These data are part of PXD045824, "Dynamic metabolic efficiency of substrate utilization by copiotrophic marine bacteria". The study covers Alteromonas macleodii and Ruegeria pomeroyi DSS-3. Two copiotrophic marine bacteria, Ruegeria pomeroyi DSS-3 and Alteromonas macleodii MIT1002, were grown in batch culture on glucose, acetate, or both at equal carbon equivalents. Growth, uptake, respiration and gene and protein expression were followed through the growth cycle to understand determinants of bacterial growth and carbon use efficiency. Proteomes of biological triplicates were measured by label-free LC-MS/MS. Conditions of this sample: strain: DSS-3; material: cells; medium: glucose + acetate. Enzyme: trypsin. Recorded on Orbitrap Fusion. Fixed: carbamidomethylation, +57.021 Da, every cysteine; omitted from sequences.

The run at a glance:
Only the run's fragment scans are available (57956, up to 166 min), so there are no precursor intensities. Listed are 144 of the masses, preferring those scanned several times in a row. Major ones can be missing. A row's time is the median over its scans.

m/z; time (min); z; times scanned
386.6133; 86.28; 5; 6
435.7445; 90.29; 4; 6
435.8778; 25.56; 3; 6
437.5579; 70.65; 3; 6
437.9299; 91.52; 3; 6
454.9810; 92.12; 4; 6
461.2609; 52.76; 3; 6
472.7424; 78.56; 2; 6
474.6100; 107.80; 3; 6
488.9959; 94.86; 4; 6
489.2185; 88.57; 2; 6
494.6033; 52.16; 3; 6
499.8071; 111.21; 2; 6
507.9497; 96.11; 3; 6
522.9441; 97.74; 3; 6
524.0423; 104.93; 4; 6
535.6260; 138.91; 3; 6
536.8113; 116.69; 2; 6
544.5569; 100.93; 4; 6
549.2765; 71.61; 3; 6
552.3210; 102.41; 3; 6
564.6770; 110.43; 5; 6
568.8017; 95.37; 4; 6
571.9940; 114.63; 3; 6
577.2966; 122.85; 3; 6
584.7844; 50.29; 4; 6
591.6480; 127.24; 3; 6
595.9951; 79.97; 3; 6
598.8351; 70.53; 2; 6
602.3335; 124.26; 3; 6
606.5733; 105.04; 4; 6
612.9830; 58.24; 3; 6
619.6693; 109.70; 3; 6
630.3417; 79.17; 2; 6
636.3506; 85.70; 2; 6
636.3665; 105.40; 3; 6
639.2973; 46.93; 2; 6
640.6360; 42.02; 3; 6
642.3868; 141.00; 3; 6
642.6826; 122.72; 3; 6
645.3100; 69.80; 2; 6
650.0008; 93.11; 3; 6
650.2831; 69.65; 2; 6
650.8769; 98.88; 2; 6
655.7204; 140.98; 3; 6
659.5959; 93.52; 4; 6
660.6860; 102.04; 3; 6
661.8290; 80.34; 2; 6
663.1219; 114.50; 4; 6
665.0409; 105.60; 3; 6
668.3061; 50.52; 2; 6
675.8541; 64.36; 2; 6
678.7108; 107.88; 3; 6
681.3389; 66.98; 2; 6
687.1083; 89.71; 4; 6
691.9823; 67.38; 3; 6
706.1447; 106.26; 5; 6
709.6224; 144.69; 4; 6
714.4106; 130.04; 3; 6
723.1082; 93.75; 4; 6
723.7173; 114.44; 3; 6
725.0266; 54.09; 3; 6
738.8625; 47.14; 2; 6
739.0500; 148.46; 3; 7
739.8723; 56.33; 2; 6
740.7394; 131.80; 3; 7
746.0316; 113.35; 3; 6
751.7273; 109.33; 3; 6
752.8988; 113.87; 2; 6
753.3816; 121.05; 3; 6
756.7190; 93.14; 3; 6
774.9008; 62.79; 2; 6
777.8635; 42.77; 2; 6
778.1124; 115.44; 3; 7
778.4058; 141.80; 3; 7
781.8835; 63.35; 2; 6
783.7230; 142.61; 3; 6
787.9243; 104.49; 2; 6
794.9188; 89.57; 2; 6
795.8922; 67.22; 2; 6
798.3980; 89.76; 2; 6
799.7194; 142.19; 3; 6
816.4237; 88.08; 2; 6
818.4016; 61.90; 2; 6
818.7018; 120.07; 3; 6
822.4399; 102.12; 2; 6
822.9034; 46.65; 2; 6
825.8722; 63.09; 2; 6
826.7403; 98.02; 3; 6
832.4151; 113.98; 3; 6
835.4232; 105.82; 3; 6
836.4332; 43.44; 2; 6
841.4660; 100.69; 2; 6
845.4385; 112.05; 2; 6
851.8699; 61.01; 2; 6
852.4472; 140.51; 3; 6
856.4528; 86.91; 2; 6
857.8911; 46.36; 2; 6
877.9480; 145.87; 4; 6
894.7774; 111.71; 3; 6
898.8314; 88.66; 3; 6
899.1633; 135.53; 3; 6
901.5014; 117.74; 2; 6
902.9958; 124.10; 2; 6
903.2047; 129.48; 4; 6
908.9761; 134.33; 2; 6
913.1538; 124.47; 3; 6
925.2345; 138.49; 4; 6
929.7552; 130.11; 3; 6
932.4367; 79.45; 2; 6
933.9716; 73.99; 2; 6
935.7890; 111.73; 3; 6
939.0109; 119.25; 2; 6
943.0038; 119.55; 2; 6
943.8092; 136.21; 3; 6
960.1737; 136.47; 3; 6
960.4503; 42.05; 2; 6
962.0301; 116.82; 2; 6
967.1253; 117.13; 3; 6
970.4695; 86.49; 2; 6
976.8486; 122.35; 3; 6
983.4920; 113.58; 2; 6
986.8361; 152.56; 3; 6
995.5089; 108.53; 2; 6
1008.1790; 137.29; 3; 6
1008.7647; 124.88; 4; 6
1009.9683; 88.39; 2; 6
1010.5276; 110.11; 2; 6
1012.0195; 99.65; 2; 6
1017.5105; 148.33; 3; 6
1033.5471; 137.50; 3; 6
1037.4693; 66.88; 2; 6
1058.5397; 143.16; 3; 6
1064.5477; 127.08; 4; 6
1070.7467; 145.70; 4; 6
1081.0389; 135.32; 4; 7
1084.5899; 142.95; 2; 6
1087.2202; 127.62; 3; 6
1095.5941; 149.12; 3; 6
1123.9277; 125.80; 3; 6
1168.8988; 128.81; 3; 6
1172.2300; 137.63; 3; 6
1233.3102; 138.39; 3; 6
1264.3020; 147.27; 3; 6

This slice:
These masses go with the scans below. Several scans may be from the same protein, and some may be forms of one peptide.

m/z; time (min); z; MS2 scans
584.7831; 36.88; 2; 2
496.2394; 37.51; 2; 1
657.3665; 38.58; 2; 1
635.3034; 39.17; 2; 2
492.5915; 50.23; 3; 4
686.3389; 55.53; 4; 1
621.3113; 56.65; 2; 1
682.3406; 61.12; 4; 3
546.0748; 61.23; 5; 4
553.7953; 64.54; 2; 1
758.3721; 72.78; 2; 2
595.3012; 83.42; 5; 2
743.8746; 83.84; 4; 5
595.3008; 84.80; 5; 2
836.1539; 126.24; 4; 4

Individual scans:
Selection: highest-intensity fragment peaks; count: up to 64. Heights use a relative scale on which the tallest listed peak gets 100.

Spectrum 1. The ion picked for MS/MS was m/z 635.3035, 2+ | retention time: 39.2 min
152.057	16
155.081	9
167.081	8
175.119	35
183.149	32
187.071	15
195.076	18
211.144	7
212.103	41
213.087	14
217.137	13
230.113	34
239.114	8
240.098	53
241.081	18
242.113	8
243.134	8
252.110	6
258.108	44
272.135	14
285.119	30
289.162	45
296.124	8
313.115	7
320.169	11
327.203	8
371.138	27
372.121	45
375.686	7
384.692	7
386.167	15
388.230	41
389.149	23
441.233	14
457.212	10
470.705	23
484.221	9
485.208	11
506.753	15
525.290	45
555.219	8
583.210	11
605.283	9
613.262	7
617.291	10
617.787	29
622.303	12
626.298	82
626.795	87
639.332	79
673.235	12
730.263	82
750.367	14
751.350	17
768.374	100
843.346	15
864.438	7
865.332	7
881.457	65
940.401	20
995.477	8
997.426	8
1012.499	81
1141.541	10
Candidate: QEMLENHVNR
How sure: very strong
Ions assigned: 768.374 -> y6, 626.795 -> parent-NH3++, 626.298 -> parent-H2O++, 1012.499 -> y8, 639.332 -> y5, 881.457 -> y7, 240.098 -> b2-H2O, 525.290 -> y4, 372.121 -> b3-NH3, 289.162 -> y2, 258.108 -> b2, 388.230 -> y3, 175.119 -> y1, 230.113 -> a2, 371.138 -> b3-H2O, 389.149 -> b3, 241.081 -> b2-NH3, 751.350 -> y6-NH3, 506.753 -> y8++, 750.367 -> y6-H2O, 272.135 -> y2-NH3, 441.233 -> y7++, 622.303 -> y5-NH3, 485.208 -> b4-NH3, 320.169 -> y5++, 1141.541 -> y9, 484.221 -> b4-H2O, 995.477 -> y8-NH3, 243.134 -> internal LE, 375.686 -> y6-H2O++, 864.438 -> y7-NH3, 384.692 -> y6++, 613.262 -> b5-H2O, 252.110 -> internal NH

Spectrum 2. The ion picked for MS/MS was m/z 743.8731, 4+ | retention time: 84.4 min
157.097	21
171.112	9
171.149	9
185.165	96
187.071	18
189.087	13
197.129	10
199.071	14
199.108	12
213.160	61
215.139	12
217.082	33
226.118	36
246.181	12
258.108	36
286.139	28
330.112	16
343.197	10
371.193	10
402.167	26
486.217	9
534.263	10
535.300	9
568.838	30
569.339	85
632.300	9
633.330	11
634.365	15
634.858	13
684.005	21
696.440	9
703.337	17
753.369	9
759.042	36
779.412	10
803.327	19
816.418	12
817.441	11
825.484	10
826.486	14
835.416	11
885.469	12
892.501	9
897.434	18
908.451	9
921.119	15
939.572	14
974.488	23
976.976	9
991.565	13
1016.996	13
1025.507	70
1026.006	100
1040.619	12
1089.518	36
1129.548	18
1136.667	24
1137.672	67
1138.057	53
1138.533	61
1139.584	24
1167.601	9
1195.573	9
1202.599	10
Candidate: VLAGEIDPQPHSGRQEMLENHVNRFV
How sure: strong
Ions assigned: 1026.006 -> y17++ M+1, 185.165 -> a2, 1025.507 -> y17++, 213.160 -> b2, 1138.057 -> y19++, 759.042 -> y19+++, 258.108 -> internal AGE, 1139.584 -> b11-H2O, 684.005 -> y17+++, 1129.548 -> y19-NH3++, 634.365 -> y5, 1016.996 -> y17-NH3++, 885.469 -> y7, 371.193 -> internal LAGE, 535.300 -> y4, 908.451 -> y15++, 976.976 -> y16++, 1195.573 -> y20++

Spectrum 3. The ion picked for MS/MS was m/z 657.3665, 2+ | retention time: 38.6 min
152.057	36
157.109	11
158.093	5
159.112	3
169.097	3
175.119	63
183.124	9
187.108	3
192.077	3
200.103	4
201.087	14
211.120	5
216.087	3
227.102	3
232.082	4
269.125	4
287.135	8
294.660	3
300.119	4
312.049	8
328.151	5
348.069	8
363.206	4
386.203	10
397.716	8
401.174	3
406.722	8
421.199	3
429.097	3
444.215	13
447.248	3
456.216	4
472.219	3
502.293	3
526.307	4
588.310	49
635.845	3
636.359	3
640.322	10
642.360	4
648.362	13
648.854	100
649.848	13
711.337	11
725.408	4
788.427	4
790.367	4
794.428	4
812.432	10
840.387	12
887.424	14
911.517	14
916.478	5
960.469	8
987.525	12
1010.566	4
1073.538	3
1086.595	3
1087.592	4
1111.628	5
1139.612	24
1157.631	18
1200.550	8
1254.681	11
Candidate: unassigned

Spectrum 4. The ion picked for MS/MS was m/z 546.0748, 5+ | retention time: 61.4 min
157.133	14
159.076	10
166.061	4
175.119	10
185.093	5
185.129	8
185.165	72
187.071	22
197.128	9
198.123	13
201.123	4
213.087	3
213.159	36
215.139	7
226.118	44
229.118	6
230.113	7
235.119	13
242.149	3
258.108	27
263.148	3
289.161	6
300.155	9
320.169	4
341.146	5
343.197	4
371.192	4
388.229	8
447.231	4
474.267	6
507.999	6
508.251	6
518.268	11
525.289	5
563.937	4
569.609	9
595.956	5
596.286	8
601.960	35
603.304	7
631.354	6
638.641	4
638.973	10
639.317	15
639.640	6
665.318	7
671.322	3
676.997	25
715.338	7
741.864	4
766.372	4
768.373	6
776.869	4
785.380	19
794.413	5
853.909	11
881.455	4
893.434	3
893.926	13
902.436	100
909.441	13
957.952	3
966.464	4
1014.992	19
Compared with scan 2, this peptide measures about 246.13 Da lighter. Recurring here: scan 2's b2. Shifted by that mass, divided by the ion's charge: scan 2's y5 to 388.229 (y3 here), y15++ to 785.380 (y13++ here), y16++ to 853.909 (y14++ here), y17++ to 902.436 (y15++ here), y17+++ to 601.960 (y15+++ here).
Candidate: VLAGEIDPQPHSGRQEMLENHVNR
How sure: very strong
Ions assigned: 902.436 -> y15++, 185.165 -> a2, 226.118 -> internal PQ, 213.159 -> b2, 601.960 -> y15+++, 258.108 -> internal QE, 676.997 -> y17+++, 187.071 -> internal GE, 785.380 -> y13++, 1014.992 -> y17++, 157.133 -> internal LA-CO, 235.119 -> internal PH, 198.123 -> internal PQ-CO, 893.926 -> y15-NH3++, 853.909 -> y14++, 159.076 -> internal GE-CO, 175.119 -> y1, 569.609 -> y14+++, 300.155 -> internal GEI, 185.129 -> internal LA, 388.229 -> y3, 715.338 -> y18+++, 230.113 -> internal QE-CO, 229.118 -> internal ID, 768.373 -> y6, 289.161 -> y2, 525.289 -> y4, 185.093 -> internal DP-CO, 341.146 -> internal DPQ, 776.869 -> y13-NH3++, 741.864 -> y12++, 371.192 -> internal LAGE, 320.169 -> y5++, 966.464 -> y16++, 881.455 -> y7, 201.123 -> internal ID-CO, 213.087 -> internal DP, 893.434 -> y15-H2O++, 242.149 -> internal LAG, 957.952 -> y16-NH3++, 263.148 -> y4++

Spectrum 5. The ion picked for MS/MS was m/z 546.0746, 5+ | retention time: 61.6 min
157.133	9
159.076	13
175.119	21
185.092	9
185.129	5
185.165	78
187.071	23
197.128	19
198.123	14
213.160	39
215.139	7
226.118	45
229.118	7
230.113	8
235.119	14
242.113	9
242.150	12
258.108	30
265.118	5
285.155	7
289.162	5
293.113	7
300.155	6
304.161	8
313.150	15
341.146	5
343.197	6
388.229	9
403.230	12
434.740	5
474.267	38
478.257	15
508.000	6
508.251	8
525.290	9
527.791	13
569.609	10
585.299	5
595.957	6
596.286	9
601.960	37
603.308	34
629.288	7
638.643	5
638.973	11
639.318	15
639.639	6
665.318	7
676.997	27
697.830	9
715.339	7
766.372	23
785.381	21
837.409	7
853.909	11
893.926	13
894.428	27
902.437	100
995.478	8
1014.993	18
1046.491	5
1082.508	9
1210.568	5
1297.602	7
Same precursor as scan 4 and at about the same time. Recurring here: scan 4's y13++, y14++, y14+++, y15++, y15+++, y17++, y17+++ and y18+++.
Candidate: VLAGEIDPQPHSGRQEMLENHVNR
How sure: strong
Ions assigned: 902.437 -> y15++, 185.165 -> a2, 226.118 -> internal PQ, 213.160 -> b2, 601.960 -> y15+++, 258.108 -> internal QE, 894.428 -> y15-NH3++ M+1, 676.997 -> y17+++, 187.071 -> internal GE, 175.119 -> y1, 785.381 -> y13++, 1014.993 -> y17++, 198.123 -> internal PQ-CO, 235.119 -> internal PH, 893.926 -> y15-NH3++, 159.076 -> internal GE-CO, 242.150 -> internal LAG, 853.909 -> y14++, 569.609 -> y14+++, 388.229 -> y3, 157.133 -> internal LA-CO, 525.290 -> y4, 230.113 -> internal QE-CO, 995.478 -> y8-NH3, 229.118 -> internal ID, 715.339 -> y18+++, 300.155 -> internal GEI, 185.129 -> internal LA, 289.162 -> y2, 341.146 -> internal DPQ

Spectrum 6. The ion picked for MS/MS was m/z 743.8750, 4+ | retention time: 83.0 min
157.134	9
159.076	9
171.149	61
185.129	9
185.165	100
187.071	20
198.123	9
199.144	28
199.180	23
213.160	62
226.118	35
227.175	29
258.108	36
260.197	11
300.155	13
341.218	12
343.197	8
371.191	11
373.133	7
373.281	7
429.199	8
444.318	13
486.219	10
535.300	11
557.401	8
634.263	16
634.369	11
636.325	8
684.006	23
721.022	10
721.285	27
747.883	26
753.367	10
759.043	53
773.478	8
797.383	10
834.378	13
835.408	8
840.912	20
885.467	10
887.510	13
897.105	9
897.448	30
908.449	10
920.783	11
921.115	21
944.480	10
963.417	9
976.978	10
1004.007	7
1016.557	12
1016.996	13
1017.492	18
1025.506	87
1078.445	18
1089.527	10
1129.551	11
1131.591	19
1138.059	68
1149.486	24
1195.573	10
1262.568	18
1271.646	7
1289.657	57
The same precursor as scan 2. Shared peaks include scan 2's y7, y15++, y16++, y17++, y17+++, y19++, y19+++ and y20++.
Candidate: VLAGEIDPQPHSGRQEMLENHVNRFV
How sure: strong
Ions assigned: 185.165 -> a2, 1025.506 -> y17++, 1138.059 -> y19++, 213.160 -> b2, 759.043 -> y19+++, 258.108 -> internal QE, 226.118 -> internal PQ, 684.006 -> y17+++, 921.115 -> y24+++ M+1, 187.071 -> internal GE, 1017.492 -> y17-NH3++ M+1, 300.155 -> internal GEI, 1016.996 -> y17-NH3++, 341.218 -> b4, 1129.551 -> y19-NH3++, 371.191 -> internal LAGE, 920.783 -> y24+++, 634.369 -> y5, 535.300 -> y4, 885.467 -> y7, 1195.573 -> y20++, 976.978 -> y16++, 908.449 -> y15++, 797.383 -> y20+++, 1089.527 -> y18++, 185.129 -> internal LA, 157.134 -> internal LA-CO, 198.123 -> internal PQ-CO, 897.105 -> y23+++, 159.076 -> internal GE-CO
Probable co-eluting peptide: VVGTDENTDIALLK [z=2] - 199.144 -> b2, 260.197 -> y2, 373.281 -> y3, 444.318 -> y4, 557.401 -> y5, 773.478 -> y7, 1016.557 -> y9, 1131.591 -> y10, 1289.657 -> y12

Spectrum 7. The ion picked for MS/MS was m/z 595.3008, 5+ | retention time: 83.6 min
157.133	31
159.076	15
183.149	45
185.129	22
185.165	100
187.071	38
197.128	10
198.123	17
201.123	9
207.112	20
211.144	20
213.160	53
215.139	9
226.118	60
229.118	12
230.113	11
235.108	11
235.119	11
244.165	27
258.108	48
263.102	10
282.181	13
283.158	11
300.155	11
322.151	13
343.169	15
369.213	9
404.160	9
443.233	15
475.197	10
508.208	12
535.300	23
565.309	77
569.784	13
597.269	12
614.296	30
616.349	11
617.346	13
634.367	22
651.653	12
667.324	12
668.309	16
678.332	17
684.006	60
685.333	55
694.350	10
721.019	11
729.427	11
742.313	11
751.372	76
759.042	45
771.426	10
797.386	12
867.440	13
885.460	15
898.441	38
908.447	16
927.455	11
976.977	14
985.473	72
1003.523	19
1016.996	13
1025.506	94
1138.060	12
Same neutral mass as scan 6, in a different charge state. Recurring here: scan 6's y7, y15++, y16++, y17++, y17+++, y19++, y19+++ and y20+++.
Candidate: VLAGEIDPQPHSGRQEMLENHVNRFV
How sure: strong
Ions assigned: 185.165 -> a2, 1025.506 -> y17++, 684.006 -> y17+++, 226.118 -> internal PQ, 685.333 -> y11-H2O++, 213.160 -> b2, 258.108 -> internal QE, 759.042 -> y19+++, 187.071 -> internal GE, 157.133 -> internal LA-CO, 535.300 -> y4, 634.367 -> y5, 185.129 -> internal LA, 198.123 -> internal PQ-CO, 908.447 -> y15++, 159.076 -> internal GE-CO, 885.460 -> y7, 443.233 -> y7++, 976.977 -> y16++, 617.346 -> y5-NH3, 322.151 -> internal PHS, 1016.996 -> y17-NH3++, 797.386 -> y20+++, 651.653 -> y16+++, 1138.060 -> y19++, 229.118 -> internal ID, 235.119 -> internal PH, 230.113 -> internal QE-CO, 300.155 -> internal GEI, 771.426 -> y6, 201.123 -> internal ID-CO

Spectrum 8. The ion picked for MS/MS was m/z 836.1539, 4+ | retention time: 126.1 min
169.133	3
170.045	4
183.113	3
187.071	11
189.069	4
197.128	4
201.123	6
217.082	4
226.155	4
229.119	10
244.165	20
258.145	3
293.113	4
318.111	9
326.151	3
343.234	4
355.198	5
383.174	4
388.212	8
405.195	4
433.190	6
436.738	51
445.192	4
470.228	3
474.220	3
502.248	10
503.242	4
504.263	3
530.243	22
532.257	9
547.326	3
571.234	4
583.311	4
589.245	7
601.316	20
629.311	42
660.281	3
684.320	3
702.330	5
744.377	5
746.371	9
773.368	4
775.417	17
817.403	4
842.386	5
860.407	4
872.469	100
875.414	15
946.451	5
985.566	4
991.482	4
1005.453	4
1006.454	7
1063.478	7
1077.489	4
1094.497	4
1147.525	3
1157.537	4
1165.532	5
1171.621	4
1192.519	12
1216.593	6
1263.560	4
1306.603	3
Candidate: FGDAELLTAPDHPTGLYSATLFNYSKNNER
How sure: very weak
Ions assigned: 746.371 -> b7, 532.257 -> y4, 1006.454 -> y8-H2O, 1216.593 -> b23++

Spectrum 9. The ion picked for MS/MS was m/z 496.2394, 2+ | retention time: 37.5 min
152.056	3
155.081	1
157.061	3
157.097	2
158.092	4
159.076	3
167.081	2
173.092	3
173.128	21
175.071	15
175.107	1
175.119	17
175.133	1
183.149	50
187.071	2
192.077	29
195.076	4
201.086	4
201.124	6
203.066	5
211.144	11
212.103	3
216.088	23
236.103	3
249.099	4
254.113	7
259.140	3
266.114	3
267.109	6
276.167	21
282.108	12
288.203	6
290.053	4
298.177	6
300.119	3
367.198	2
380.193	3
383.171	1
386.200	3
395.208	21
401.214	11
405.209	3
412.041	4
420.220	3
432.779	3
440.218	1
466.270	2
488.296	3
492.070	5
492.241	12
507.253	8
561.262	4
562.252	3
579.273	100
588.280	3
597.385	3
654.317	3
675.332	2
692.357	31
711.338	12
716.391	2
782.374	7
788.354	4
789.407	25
Candidate: DSPISSETR
How sure: very strong
Ions assigned: 579.273 -> y5, 183.149 -> internal PI-CO, 692.357 -> y6, 789.407 -> y7, 173.128 -> internal IS-CO, 395.208 -> y7++, 276.167 -> y2, 175.119 -> y1, 175.071 -> a2, 492.241 -> y4, 282.108 -> b3-H2O, 211.144 -> internal PI, 201.124 -> internal IS, 298.177 -> internal SPI, 203.066 -> b2, 561.262 -> y5-H2O, 158.092 -> y1-NH3, 259.140 -> y2-NH3, 300.119 -> b3, 386.200 -> y7-H2O++, 405.209 -> y3, 562.252 -> y5-NH3, 675.332 -> y6-NH3

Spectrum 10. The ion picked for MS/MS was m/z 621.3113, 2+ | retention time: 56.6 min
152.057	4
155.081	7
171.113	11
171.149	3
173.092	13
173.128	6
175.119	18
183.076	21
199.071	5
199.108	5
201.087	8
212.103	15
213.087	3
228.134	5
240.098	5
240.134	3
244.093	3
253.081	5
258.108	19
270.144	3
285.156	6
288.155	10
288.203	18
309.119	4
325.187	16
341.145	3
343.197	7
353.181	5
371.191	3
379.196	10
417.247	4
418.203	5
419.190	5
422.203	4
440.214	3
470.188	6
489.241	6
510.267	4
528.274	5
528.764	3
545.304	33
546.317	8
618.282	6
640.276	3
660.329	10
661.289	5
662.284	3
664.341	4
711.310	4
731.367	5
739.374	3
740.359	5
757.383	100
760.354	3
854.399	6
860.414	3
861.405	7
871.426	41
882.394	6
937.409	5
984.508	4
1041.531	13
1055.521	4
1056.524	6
Candidate: EAGLNPDQEIR
How sure: very strong
Ions assigned: 757.383 -> y6, 871.426 -> y7, 545.304 -> y4, 183.076 -> b2-H2O, 258.108 -> b3, 175.119 -> y1, 288.203 -> y2, 325.187 -> internal LNP, 212.103 -> internal NP, 173.092 -> a2, 1041.531 -> y9, 171.113 -> internal GL, 379.196 -> y6++, 660.329 -> y5, 201.087 -> b2, 343.197 -> a4, 285.156 -> internal GLN, 854.399 -> y7-NH3, 470.188 -> internal PDQE, 528.274 -> y4-NH3, 240.098 -> b3-H2O, 228.134 -> internal LN, 353.181 -> b4-H2O, 740.359 -> y6-NH3, 417.247 -> y3, 984.508 -> y8, 341.145 -> internal PDQ, 371.191 -> b4, 213.087 -> internal PD, 244.093 -> internal DQ, 440.214 -> internal LNPD, 739.374 -> y6-H2O

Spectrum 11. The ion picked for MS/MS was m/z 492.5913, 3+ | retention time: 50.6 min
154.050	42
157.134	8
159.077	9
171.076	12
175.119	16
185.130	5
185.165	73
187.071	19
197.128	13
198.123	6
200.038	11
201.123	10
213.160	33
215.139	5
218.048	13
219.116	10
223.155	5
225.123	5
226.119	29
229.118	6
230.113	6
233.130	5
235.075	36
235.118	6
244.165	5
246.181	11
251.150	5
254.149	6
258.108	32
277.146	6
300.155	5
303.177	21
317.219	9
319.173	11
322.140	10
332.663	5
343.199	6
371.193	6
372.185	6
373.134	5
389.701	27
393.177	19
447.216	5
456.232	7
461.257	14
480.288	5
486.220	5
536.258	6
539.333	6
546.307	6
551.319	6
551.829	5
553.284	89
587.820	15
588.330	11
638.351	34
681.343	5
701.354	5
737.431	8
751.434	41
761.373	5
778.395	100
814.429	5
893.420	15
Against scan 5, the neutral mass is about 1250.58 Da lighter. Recurring here: scan 5's b2 and y1. Shifted by that mass, divided by the ion's charge: scan 5's y15++ to 277.146 (y5++ here), y17++ to 389.701 (y7++ here).
Candidate: VLAGEIDPQPHSGR
How sure: very strong
Ions assigned: 778.395 -> y7, 553.284 -> y5, 185.165 -> a2, 213.160 -> b2, 258.108 -> internal AGE, 226.119 -> internal PQ, 389.701 -> y7++, 187.071 -> internal GE, 175.119 -> y1, 893.420 -> y8, 319.173 -> y3, 201.123 -> internal ID-CO, 159.077 -> internal GE-CO, 157.134 -> internal LA-CO, 456.232 -> y4, 235.118 -> internal PH, 277.146 -> y5++, 371.193 -> internal LAGE, 198.123 -> internal PQ-CO, 229.118 -> internal ID, 536.258 -> y5-NH3, 761.373 -> y7-NH3, 447.216 -> y8++, 300.155 -> internal GEI, 185.130 -> internal LA, 681.343 -> y6, 332.663 -> y6-NH3++

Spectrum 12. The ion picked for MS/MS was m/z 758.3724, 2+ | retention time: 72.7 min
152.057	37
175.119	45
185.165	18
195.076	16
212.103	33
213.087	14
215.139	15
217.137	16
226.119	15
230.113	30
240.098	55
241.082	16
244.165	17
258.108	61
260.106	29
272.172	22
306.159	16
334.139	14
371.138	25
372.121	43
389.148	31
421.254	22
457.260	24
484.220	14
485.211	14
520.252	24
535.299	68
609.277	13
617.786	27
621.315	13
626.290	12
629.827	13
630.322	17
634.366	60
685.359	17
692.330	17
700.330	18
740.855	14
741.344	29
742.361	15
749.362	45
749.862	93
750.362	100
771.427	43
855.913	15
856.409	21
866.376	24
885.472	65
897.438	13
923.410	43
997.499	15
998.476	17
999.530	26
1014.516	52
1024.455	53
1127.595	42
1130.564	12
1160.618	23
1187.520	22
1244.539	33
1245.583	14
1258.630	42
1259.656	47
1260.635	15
Relative to scan 1, this peptide measures about 246.14 Da heavier. Recurring here: scan 1's b2 and b3. Moved by the same mass: that scan's y1 to 421.254 (y3 here), y2 to 535.299 (y4 here), y3 to 634.366 (y5 here), y4 to 771.427 (y6 here), y5 to 885.472 (y7 here).
Candidate: QEMLENHVNRFV
How sure: very strong
Ions assigned: 750.362 -> parent-NH3++ M+1, 749.862 -> parent-NH3++, 535.299 -> y4, 885.472 -> y7, 258.108 -> b2, 634.366 -> y5, 240.098 -> b2-H2O, 1014.516 -> y8, 749.362 -> parent-H2O++, 372.121 -> b3-NH3, 771.427 -> y6, 1127.595 -> y9, 1258.630 -> y10, 389.148 -> b3, 230.113 -> a2, 617.786 -> b10-NH3++, 371.138 -> b3-H2O, 421.254 -> y3, 241.082 -> b2-NH3, 485.211 -> b4-NH3, 484.220 -> b4-H2O, 629.827 -> y10++, 621.315 -> y10-NH3++, 626.290 -> b10++

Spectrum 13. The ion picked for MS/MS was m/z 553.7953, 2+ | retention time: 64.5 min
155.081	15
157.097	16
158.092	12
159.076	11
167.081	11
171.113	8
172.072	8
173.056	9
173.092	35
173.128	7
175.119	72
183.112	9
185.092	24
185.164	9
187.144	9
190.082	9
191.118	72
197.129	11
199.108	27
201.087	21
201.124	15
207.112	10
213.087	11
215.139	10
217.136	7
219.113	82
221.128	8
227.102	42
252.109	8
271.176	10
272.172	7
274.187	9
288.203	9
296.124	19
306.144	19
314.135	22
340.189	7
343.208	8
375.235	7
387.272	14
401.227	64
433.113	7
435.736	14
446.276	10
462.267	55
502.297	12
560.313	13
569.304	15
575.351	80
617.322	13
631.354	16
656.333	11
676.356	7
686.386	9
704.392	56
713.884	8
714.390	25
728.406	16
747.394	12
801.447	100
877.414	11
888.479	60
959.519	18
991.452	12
Candidate: FASPEISTVR
How sure: very strong
Ions assigned: 801.447 -> y7, 219.113 -> b2, 575.351 -> y5, 175.119 -> y1, 191.118 -> a2, 401.227 -> y7++, 888.479 -> y8, 704.392 -> y6, 462.267 -> y4, 227.102 -> internal PE, 199.108 -> internal PE-CO, 185.092 -> internal SP, 314.135 -> internal SPE, 296.124 -> internal SPE-H2O, 306.144 -> b3, 959.519 -> y9, 157.097 -> internal SP-CO, 201.124 -> internal IS, 435.736 -> y8-H2O++, 158.092 -> y1-NH3, 159.076 -> internal AS, 167.081 -> internal SP-H2O, 686.386 -> y6-H2O, 274.187 -> y2, 183.112 -> internal IS-H2O, 340.189 -> internal PEI, 375.235 -> y3, 173.128 -> internal IS-CO

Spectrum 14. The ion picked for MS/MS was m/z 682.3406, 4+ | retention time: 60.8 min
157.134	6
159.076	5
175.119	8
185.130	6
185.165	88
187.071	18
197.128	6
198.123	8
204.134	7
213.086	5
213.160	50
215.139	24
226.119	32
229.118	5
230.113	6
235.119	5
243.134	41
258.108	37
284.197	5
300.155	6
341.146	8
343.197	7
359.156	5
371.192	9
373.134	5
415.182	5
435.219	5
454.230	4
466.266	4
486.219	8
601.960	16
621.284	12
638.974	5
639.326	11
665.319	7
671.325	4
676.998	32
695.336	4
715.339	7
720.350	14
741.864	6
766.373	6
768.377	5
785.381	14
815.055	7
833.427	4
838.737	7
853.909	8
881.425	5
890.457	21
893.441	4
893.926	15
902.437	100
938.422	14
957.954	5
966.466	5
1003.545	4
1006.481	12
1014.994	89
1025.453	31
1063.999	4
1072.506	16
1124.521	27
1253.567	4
The same neutral mass as scan 5, at another charge. Shared peaks include scan 5's y1, y13++, y14++, y15++, y15+++, y17++, y17+++ and y18+++.
Candidate: VLAGEIDPQPHSGRQEMLENHVNR
How sure: very strong
Ions assigned: 902.437 -> y15++, 1014.994 -> y17++, 185.165 -> a2, 213.160 -> b2, 243.134 -> internal EI, 258.108 -> internal QE, 676.998 -> y17+++, 226.119 -> internal PQ, 1124.521 -> y9-NH3, 215.139 -> internal EI-CO, 187.071 -> internal GE, 601.960 -> y15+++, 1072.506 -> y18++, 893.926 -> y15-NH3++, 785.381 -> y13++, 1006.481 -> y17-NH3++, 639.326 -> y5, 371.192 -> internal LAGE, 198.123 -> internal PQ-CO, 175.119 -> y1, 341.146 -> internal DPQ, 853.909 -> y14++, 838.737 -> y22+++, 815.055 -> y21+++, 715.339 -> y18+++, 230.113 -> internal QE-CO, 157.134 -> internal LA-CO, 185.130 -> internal LA, 741.864 -> y12++, 300.155 -> internal GEI, 284.197 -> b3, 415.182 -> internal GEID, 159.076 -> internal GE-CO, 235.119 -> internal PH, 966.466 -> y16++, 229.118 -> internal ID, 768.377 -> y6, 213.086 -> internal DP, 957.954 -> y16-NH3++, 454.230 -> internal IDPQ, 1063.999 -> y18-NH3++

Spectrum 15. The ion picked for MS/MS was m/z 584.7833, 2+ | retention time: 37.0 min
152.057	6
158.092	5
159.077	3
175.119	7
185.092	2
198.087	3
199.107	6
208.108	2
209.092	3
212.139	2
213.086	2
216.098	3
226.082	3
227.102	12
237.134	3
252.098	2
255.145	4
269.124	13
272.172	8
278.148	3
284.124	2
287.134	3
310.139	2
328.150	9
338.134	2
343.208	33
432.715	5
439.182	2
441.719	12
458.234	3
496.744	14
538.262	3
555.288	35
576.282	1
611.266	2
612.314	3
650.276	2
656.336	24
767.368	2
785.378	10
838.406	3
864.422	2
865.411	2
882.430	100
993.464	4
Candidate: ASQPETPDAPR
How sure: very strong
Ions assigned: 882.430 -> y8, 555.288 -> y5, 343.208 -> y3, 656.336 -> y6, 496.744 -> y9-H2O++, 269.124 -> b3-H2O, 441.719 -> y8++, 227.102 -> internal PE, 785.378 -> y7, 328.150 -> internal PET, 272.172 -> y2, 175.119 -> y1, 199.107 -> internal TP, 432.715 -> y8-H2O++, 158.092 -> y1-NH3, 255.145 -> y2-NH3, 993.464 -> y9-NH3, 458.234 -> y4, 278.148 -> y5++, 159.077 -> b2, 216.098 -> internal SQ, 198.087 -> internal SQ-H2O, 209.092 -> internal PE-H2O, 538.262 -> y5-NH3, 287.134 -> b3, 767.368 -> y7-H2O, 185.092 -> internal PD-CO, 284.124 -> internal PDA, 865.411 -> y8-NH3, 310.139 -> internal PET-H2O, 864.422 -> y8-H2O, 213.086 -> internal PD, 611.266 -> internal PETPDA

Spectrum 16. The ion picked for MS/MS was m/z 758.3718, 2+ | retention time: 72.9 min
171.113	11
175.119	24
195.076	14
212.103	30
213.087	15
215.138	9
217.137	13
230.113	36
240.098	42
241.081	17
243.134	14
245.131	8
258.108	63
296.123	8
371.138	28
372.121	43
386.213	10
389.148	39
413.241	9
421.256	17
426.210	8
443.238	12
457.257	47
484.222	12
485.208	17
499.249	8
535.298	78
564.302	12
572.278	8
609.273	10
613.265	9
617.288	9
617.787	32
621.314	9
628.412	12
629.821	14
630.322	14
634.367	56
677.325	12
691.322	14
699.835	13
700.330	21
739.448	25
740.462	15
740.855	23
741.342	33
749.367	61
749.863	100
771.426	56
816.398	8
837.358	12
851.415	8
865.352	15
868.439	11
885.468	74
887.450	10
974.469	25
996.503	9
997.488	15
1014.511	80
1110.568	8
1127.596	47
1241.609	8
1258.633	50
The same precursor as scan 12 and at about the same time. Recurring here: that scan's y4, y5, y6, y7, y8, y9, y10 and y10++.
Candidate: QEMLENHVNRFV
How sure: very strong
Ions assigned: 749.863 -> parent-NH3++, 1014.511 -> y8, 535.298 -> y4, 885.468 -> y7, 258.108 -> b2, 749.367 -> parent-H2O++, 634.367 -> y5, 771.426 -> y6, 1258.633 -> y10, 1127.596 -> y9, 372.121 -> b3-NH3, 240.098 -> b2-H2O, 389.148 -> b3, 230.113 -> a2, 617.787 -> b10-NH3++, 371.138 -> b3-H2O, 700.330 -> b11++ M+1, 241.081 -> b2-NH3, 485.208 -> b4-NH3, 421.256 -> y3, 997.488 -> y8-NH3, 865.352 -> b7-NH3, 630.322 -> y10++ M+1, 243.134 -> internal LE, 629.821 -> y10++, 691.322 -> b11-NH3++, 699.835 -> b11++, 217.137 -> internal ML-CO, 443.238 -> y7++, 484.222 -> b4-H2O, 564.302 -> y9++, 868.439 -> y7-NH3, 386.213 -> y6++, 613.265 -> b5-H2O, 617.288 -> b10-H2O++, 996.503 -> y8-H2O, 621.314 -> y10-NH3++, 215.138 -> internal LE-CO, 499.249 -> y8-NH3++, 245.131 -> internal ML, 1110.568 -> y9-NH3, 1241.609 -> y10-NH3

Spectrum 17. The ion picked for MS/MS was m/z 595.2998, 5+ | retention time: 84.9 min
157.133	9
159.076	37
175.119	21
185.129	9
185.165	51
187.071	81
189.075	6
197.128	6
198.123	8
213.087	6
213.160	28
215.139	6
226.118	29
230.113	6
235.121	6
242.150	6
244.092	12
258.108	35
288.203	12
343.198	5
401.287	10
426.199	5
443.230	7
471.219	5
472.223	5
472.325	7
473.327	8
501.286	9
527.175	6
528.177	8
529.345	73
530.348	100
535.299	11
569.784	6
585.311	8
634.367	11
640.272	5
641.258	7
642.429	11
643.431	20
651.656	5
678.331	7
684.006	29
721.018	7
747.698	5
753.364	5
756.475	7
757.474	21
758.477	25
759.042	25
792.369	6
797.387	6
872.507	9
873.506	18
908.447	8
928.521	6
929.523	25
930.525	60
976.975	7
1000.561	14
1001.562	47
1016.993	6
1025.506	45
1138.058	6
Same neutral mass as scan 2, in a different charge state. The peaks in common include scan 2's y4, y5, y15++, y16++, y17++, y17+++, y19++ and y19+++.
Candidate: VLAGEIDPQPHSGRQEMLENHVNRFV
How sure: strong
Ions assigned: 185.165 -> a2, 1025.506 -> y17++, 258.108 -> internal AGE, 684.006 -> y17+++, 213.160 -> b2, 759.042 -> y19+++, 634.367 -> y5, 535.299 -> y4, 908.447 -> y15++, 976.975 -> y16++, 1138.058 -> y19++, 797.387 -> y20+++, 1016.993 -> y17-NH3++, 242.150 -> internal LAG, 651.656 -> y16+++

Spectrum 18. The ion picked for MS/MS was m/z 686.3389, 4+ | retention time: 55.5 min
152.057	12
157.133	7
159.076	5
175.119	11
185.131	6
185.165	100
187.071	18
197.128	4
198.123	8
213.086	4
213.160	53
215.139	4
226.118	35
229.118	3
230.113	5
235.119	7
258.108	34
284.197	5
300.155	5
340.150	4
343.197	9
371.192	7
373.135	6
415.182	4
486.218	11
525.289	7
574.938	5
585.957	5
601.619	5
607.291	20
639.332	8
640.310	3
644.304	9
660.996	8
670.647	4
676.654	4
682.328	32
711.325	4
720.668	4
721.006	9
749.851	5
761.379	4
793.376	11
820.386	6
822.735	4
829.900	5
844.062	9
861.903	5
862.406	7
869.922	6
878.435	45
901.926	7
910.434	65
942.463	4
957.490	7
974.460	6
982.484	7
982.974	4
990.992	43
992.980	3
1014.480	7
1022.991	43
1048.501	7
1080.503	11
Relative to scan 4, this peptide measures about 15.99 Da heavier. Recurring here: that scan's b2, y1 and y4. Shifted by that mass, divided by the ion's charge: scan 4's y13++ to 793.376, y14++ to 861.903, y14+++ to 574.938, y15++ to 910.434, y15+++ to 607.291.
Candidate: VLAGEIDPQPHSGRQEM[Oxidation]LENHVNR
How sure: very strong
Ions assigned: 185.165 -> a2, 910.434 -> y15++, 213.160 -> b2, 878.435 -> y15-CH4SO++, 990.992 -> y17-CH4SO++, 1022.991 -> y17++, 226.118 -> internal PQ, 258.108 -> internal QE, 682.328 -> y17+++, 607.291 -> y15+++, 187.071 -> internal GE, 793.376 -> y13++, 175.119 -> y1, 1080.503 -> y18++, 721.006 -> y18+++ M+1, 844.062 -> y22+++, 198.123 -> internal PQ-CO, 639.332 -> y5, 901.926 -> y15-NH3++, 371.192 -> internal LAGE, 862.406 -> y14++ M+1, 235.119 -> internal PH, 525.289 -> y4, 1048.501 -> y18-CH4SO++, 1014.480 -> y17-NH3++, 820.386 -> y21+++, 974.460 -> y16++, 284.197 -> b3, 300.155 -> internal GEI, 861.903 -> y14++, 159.076 -> internal GE-CO, 230.113 -> internal QE-CO, 574.938 -> y14+++, 761.379 -> y13-CH4SO++, 415.182 -> internal GEID, 720.668 -> y18+++, 942.463 -> y16-CH4SO++, 213.086 -> internal DP, 229.118 -> internal ID

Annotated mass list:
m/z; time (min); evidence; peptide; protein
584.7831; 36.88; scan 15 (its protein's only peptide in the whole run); ASQPETPDAPR; Membrane protein, putative (Q5LTL0) (rests on one peptide)
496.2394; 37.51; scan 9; DSPISSETR; Transcriptional regulator, LacI family (Q5LKY7)
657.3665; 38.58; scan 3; unassigned; -
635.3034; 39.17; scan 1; QEMLENHVNR; xylA
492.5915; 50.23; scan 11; VLAGEIDPQPHSGR; xylA
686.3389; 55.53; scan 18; VLAGEIDPQPHSGRQEM[Oxidation]LENHVNR; xylA
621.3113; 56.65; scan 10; EAGLNPDQEIR; Transcriptional regulator, LacI family (Q5LKY7)
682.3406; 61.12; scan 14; VLAGEIDPQPHSGRQEMLENHVNR; xylA
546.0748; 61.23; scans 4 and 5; VLAGEIDPQPHSGRQEMLENHVNR; xylA
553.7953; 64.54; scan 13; FASPEISTVR; Transcriptional regulator, LacI family (Q5LKY7)
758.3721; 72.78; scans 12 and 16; QEMLENHVNRFV; xylA
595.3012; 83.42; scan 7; VLAGEIDPQPHSGRQEMLENHVNRFV; xylA
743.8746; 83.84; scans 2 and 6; VLAGEIDPQPHSGRQEMLENHVNRFV; xylA
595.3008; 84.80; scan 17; VLAGEIDPQPHSGRQEMLENHVNRFV; xylA
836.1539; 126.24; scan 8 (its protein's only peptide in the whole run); FGDAELLTAPDHPTGLYSATLFNYSKNNER (only a guess); L-ornithine N(alpha)-acyltransferase (A0A6T9Y3D7), if the peptide is right (rests on one peptide)

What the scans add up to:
- Scans 1, 2, 4, 5, 6, 7, 11, 12, 14, 16, 17 and 18: 5 peptides of Xylose isomerase (xylA, Q5LV46). These scans cover residues 409-434 of its 434 residues.
- Scans 9, 10 and 13: 3 peptides of Transcriptional regulator, LacI family (SPOA0242, Q5LKY7). These scans cover residues 34-42, 214-224 and 291-300 of its 346 residues.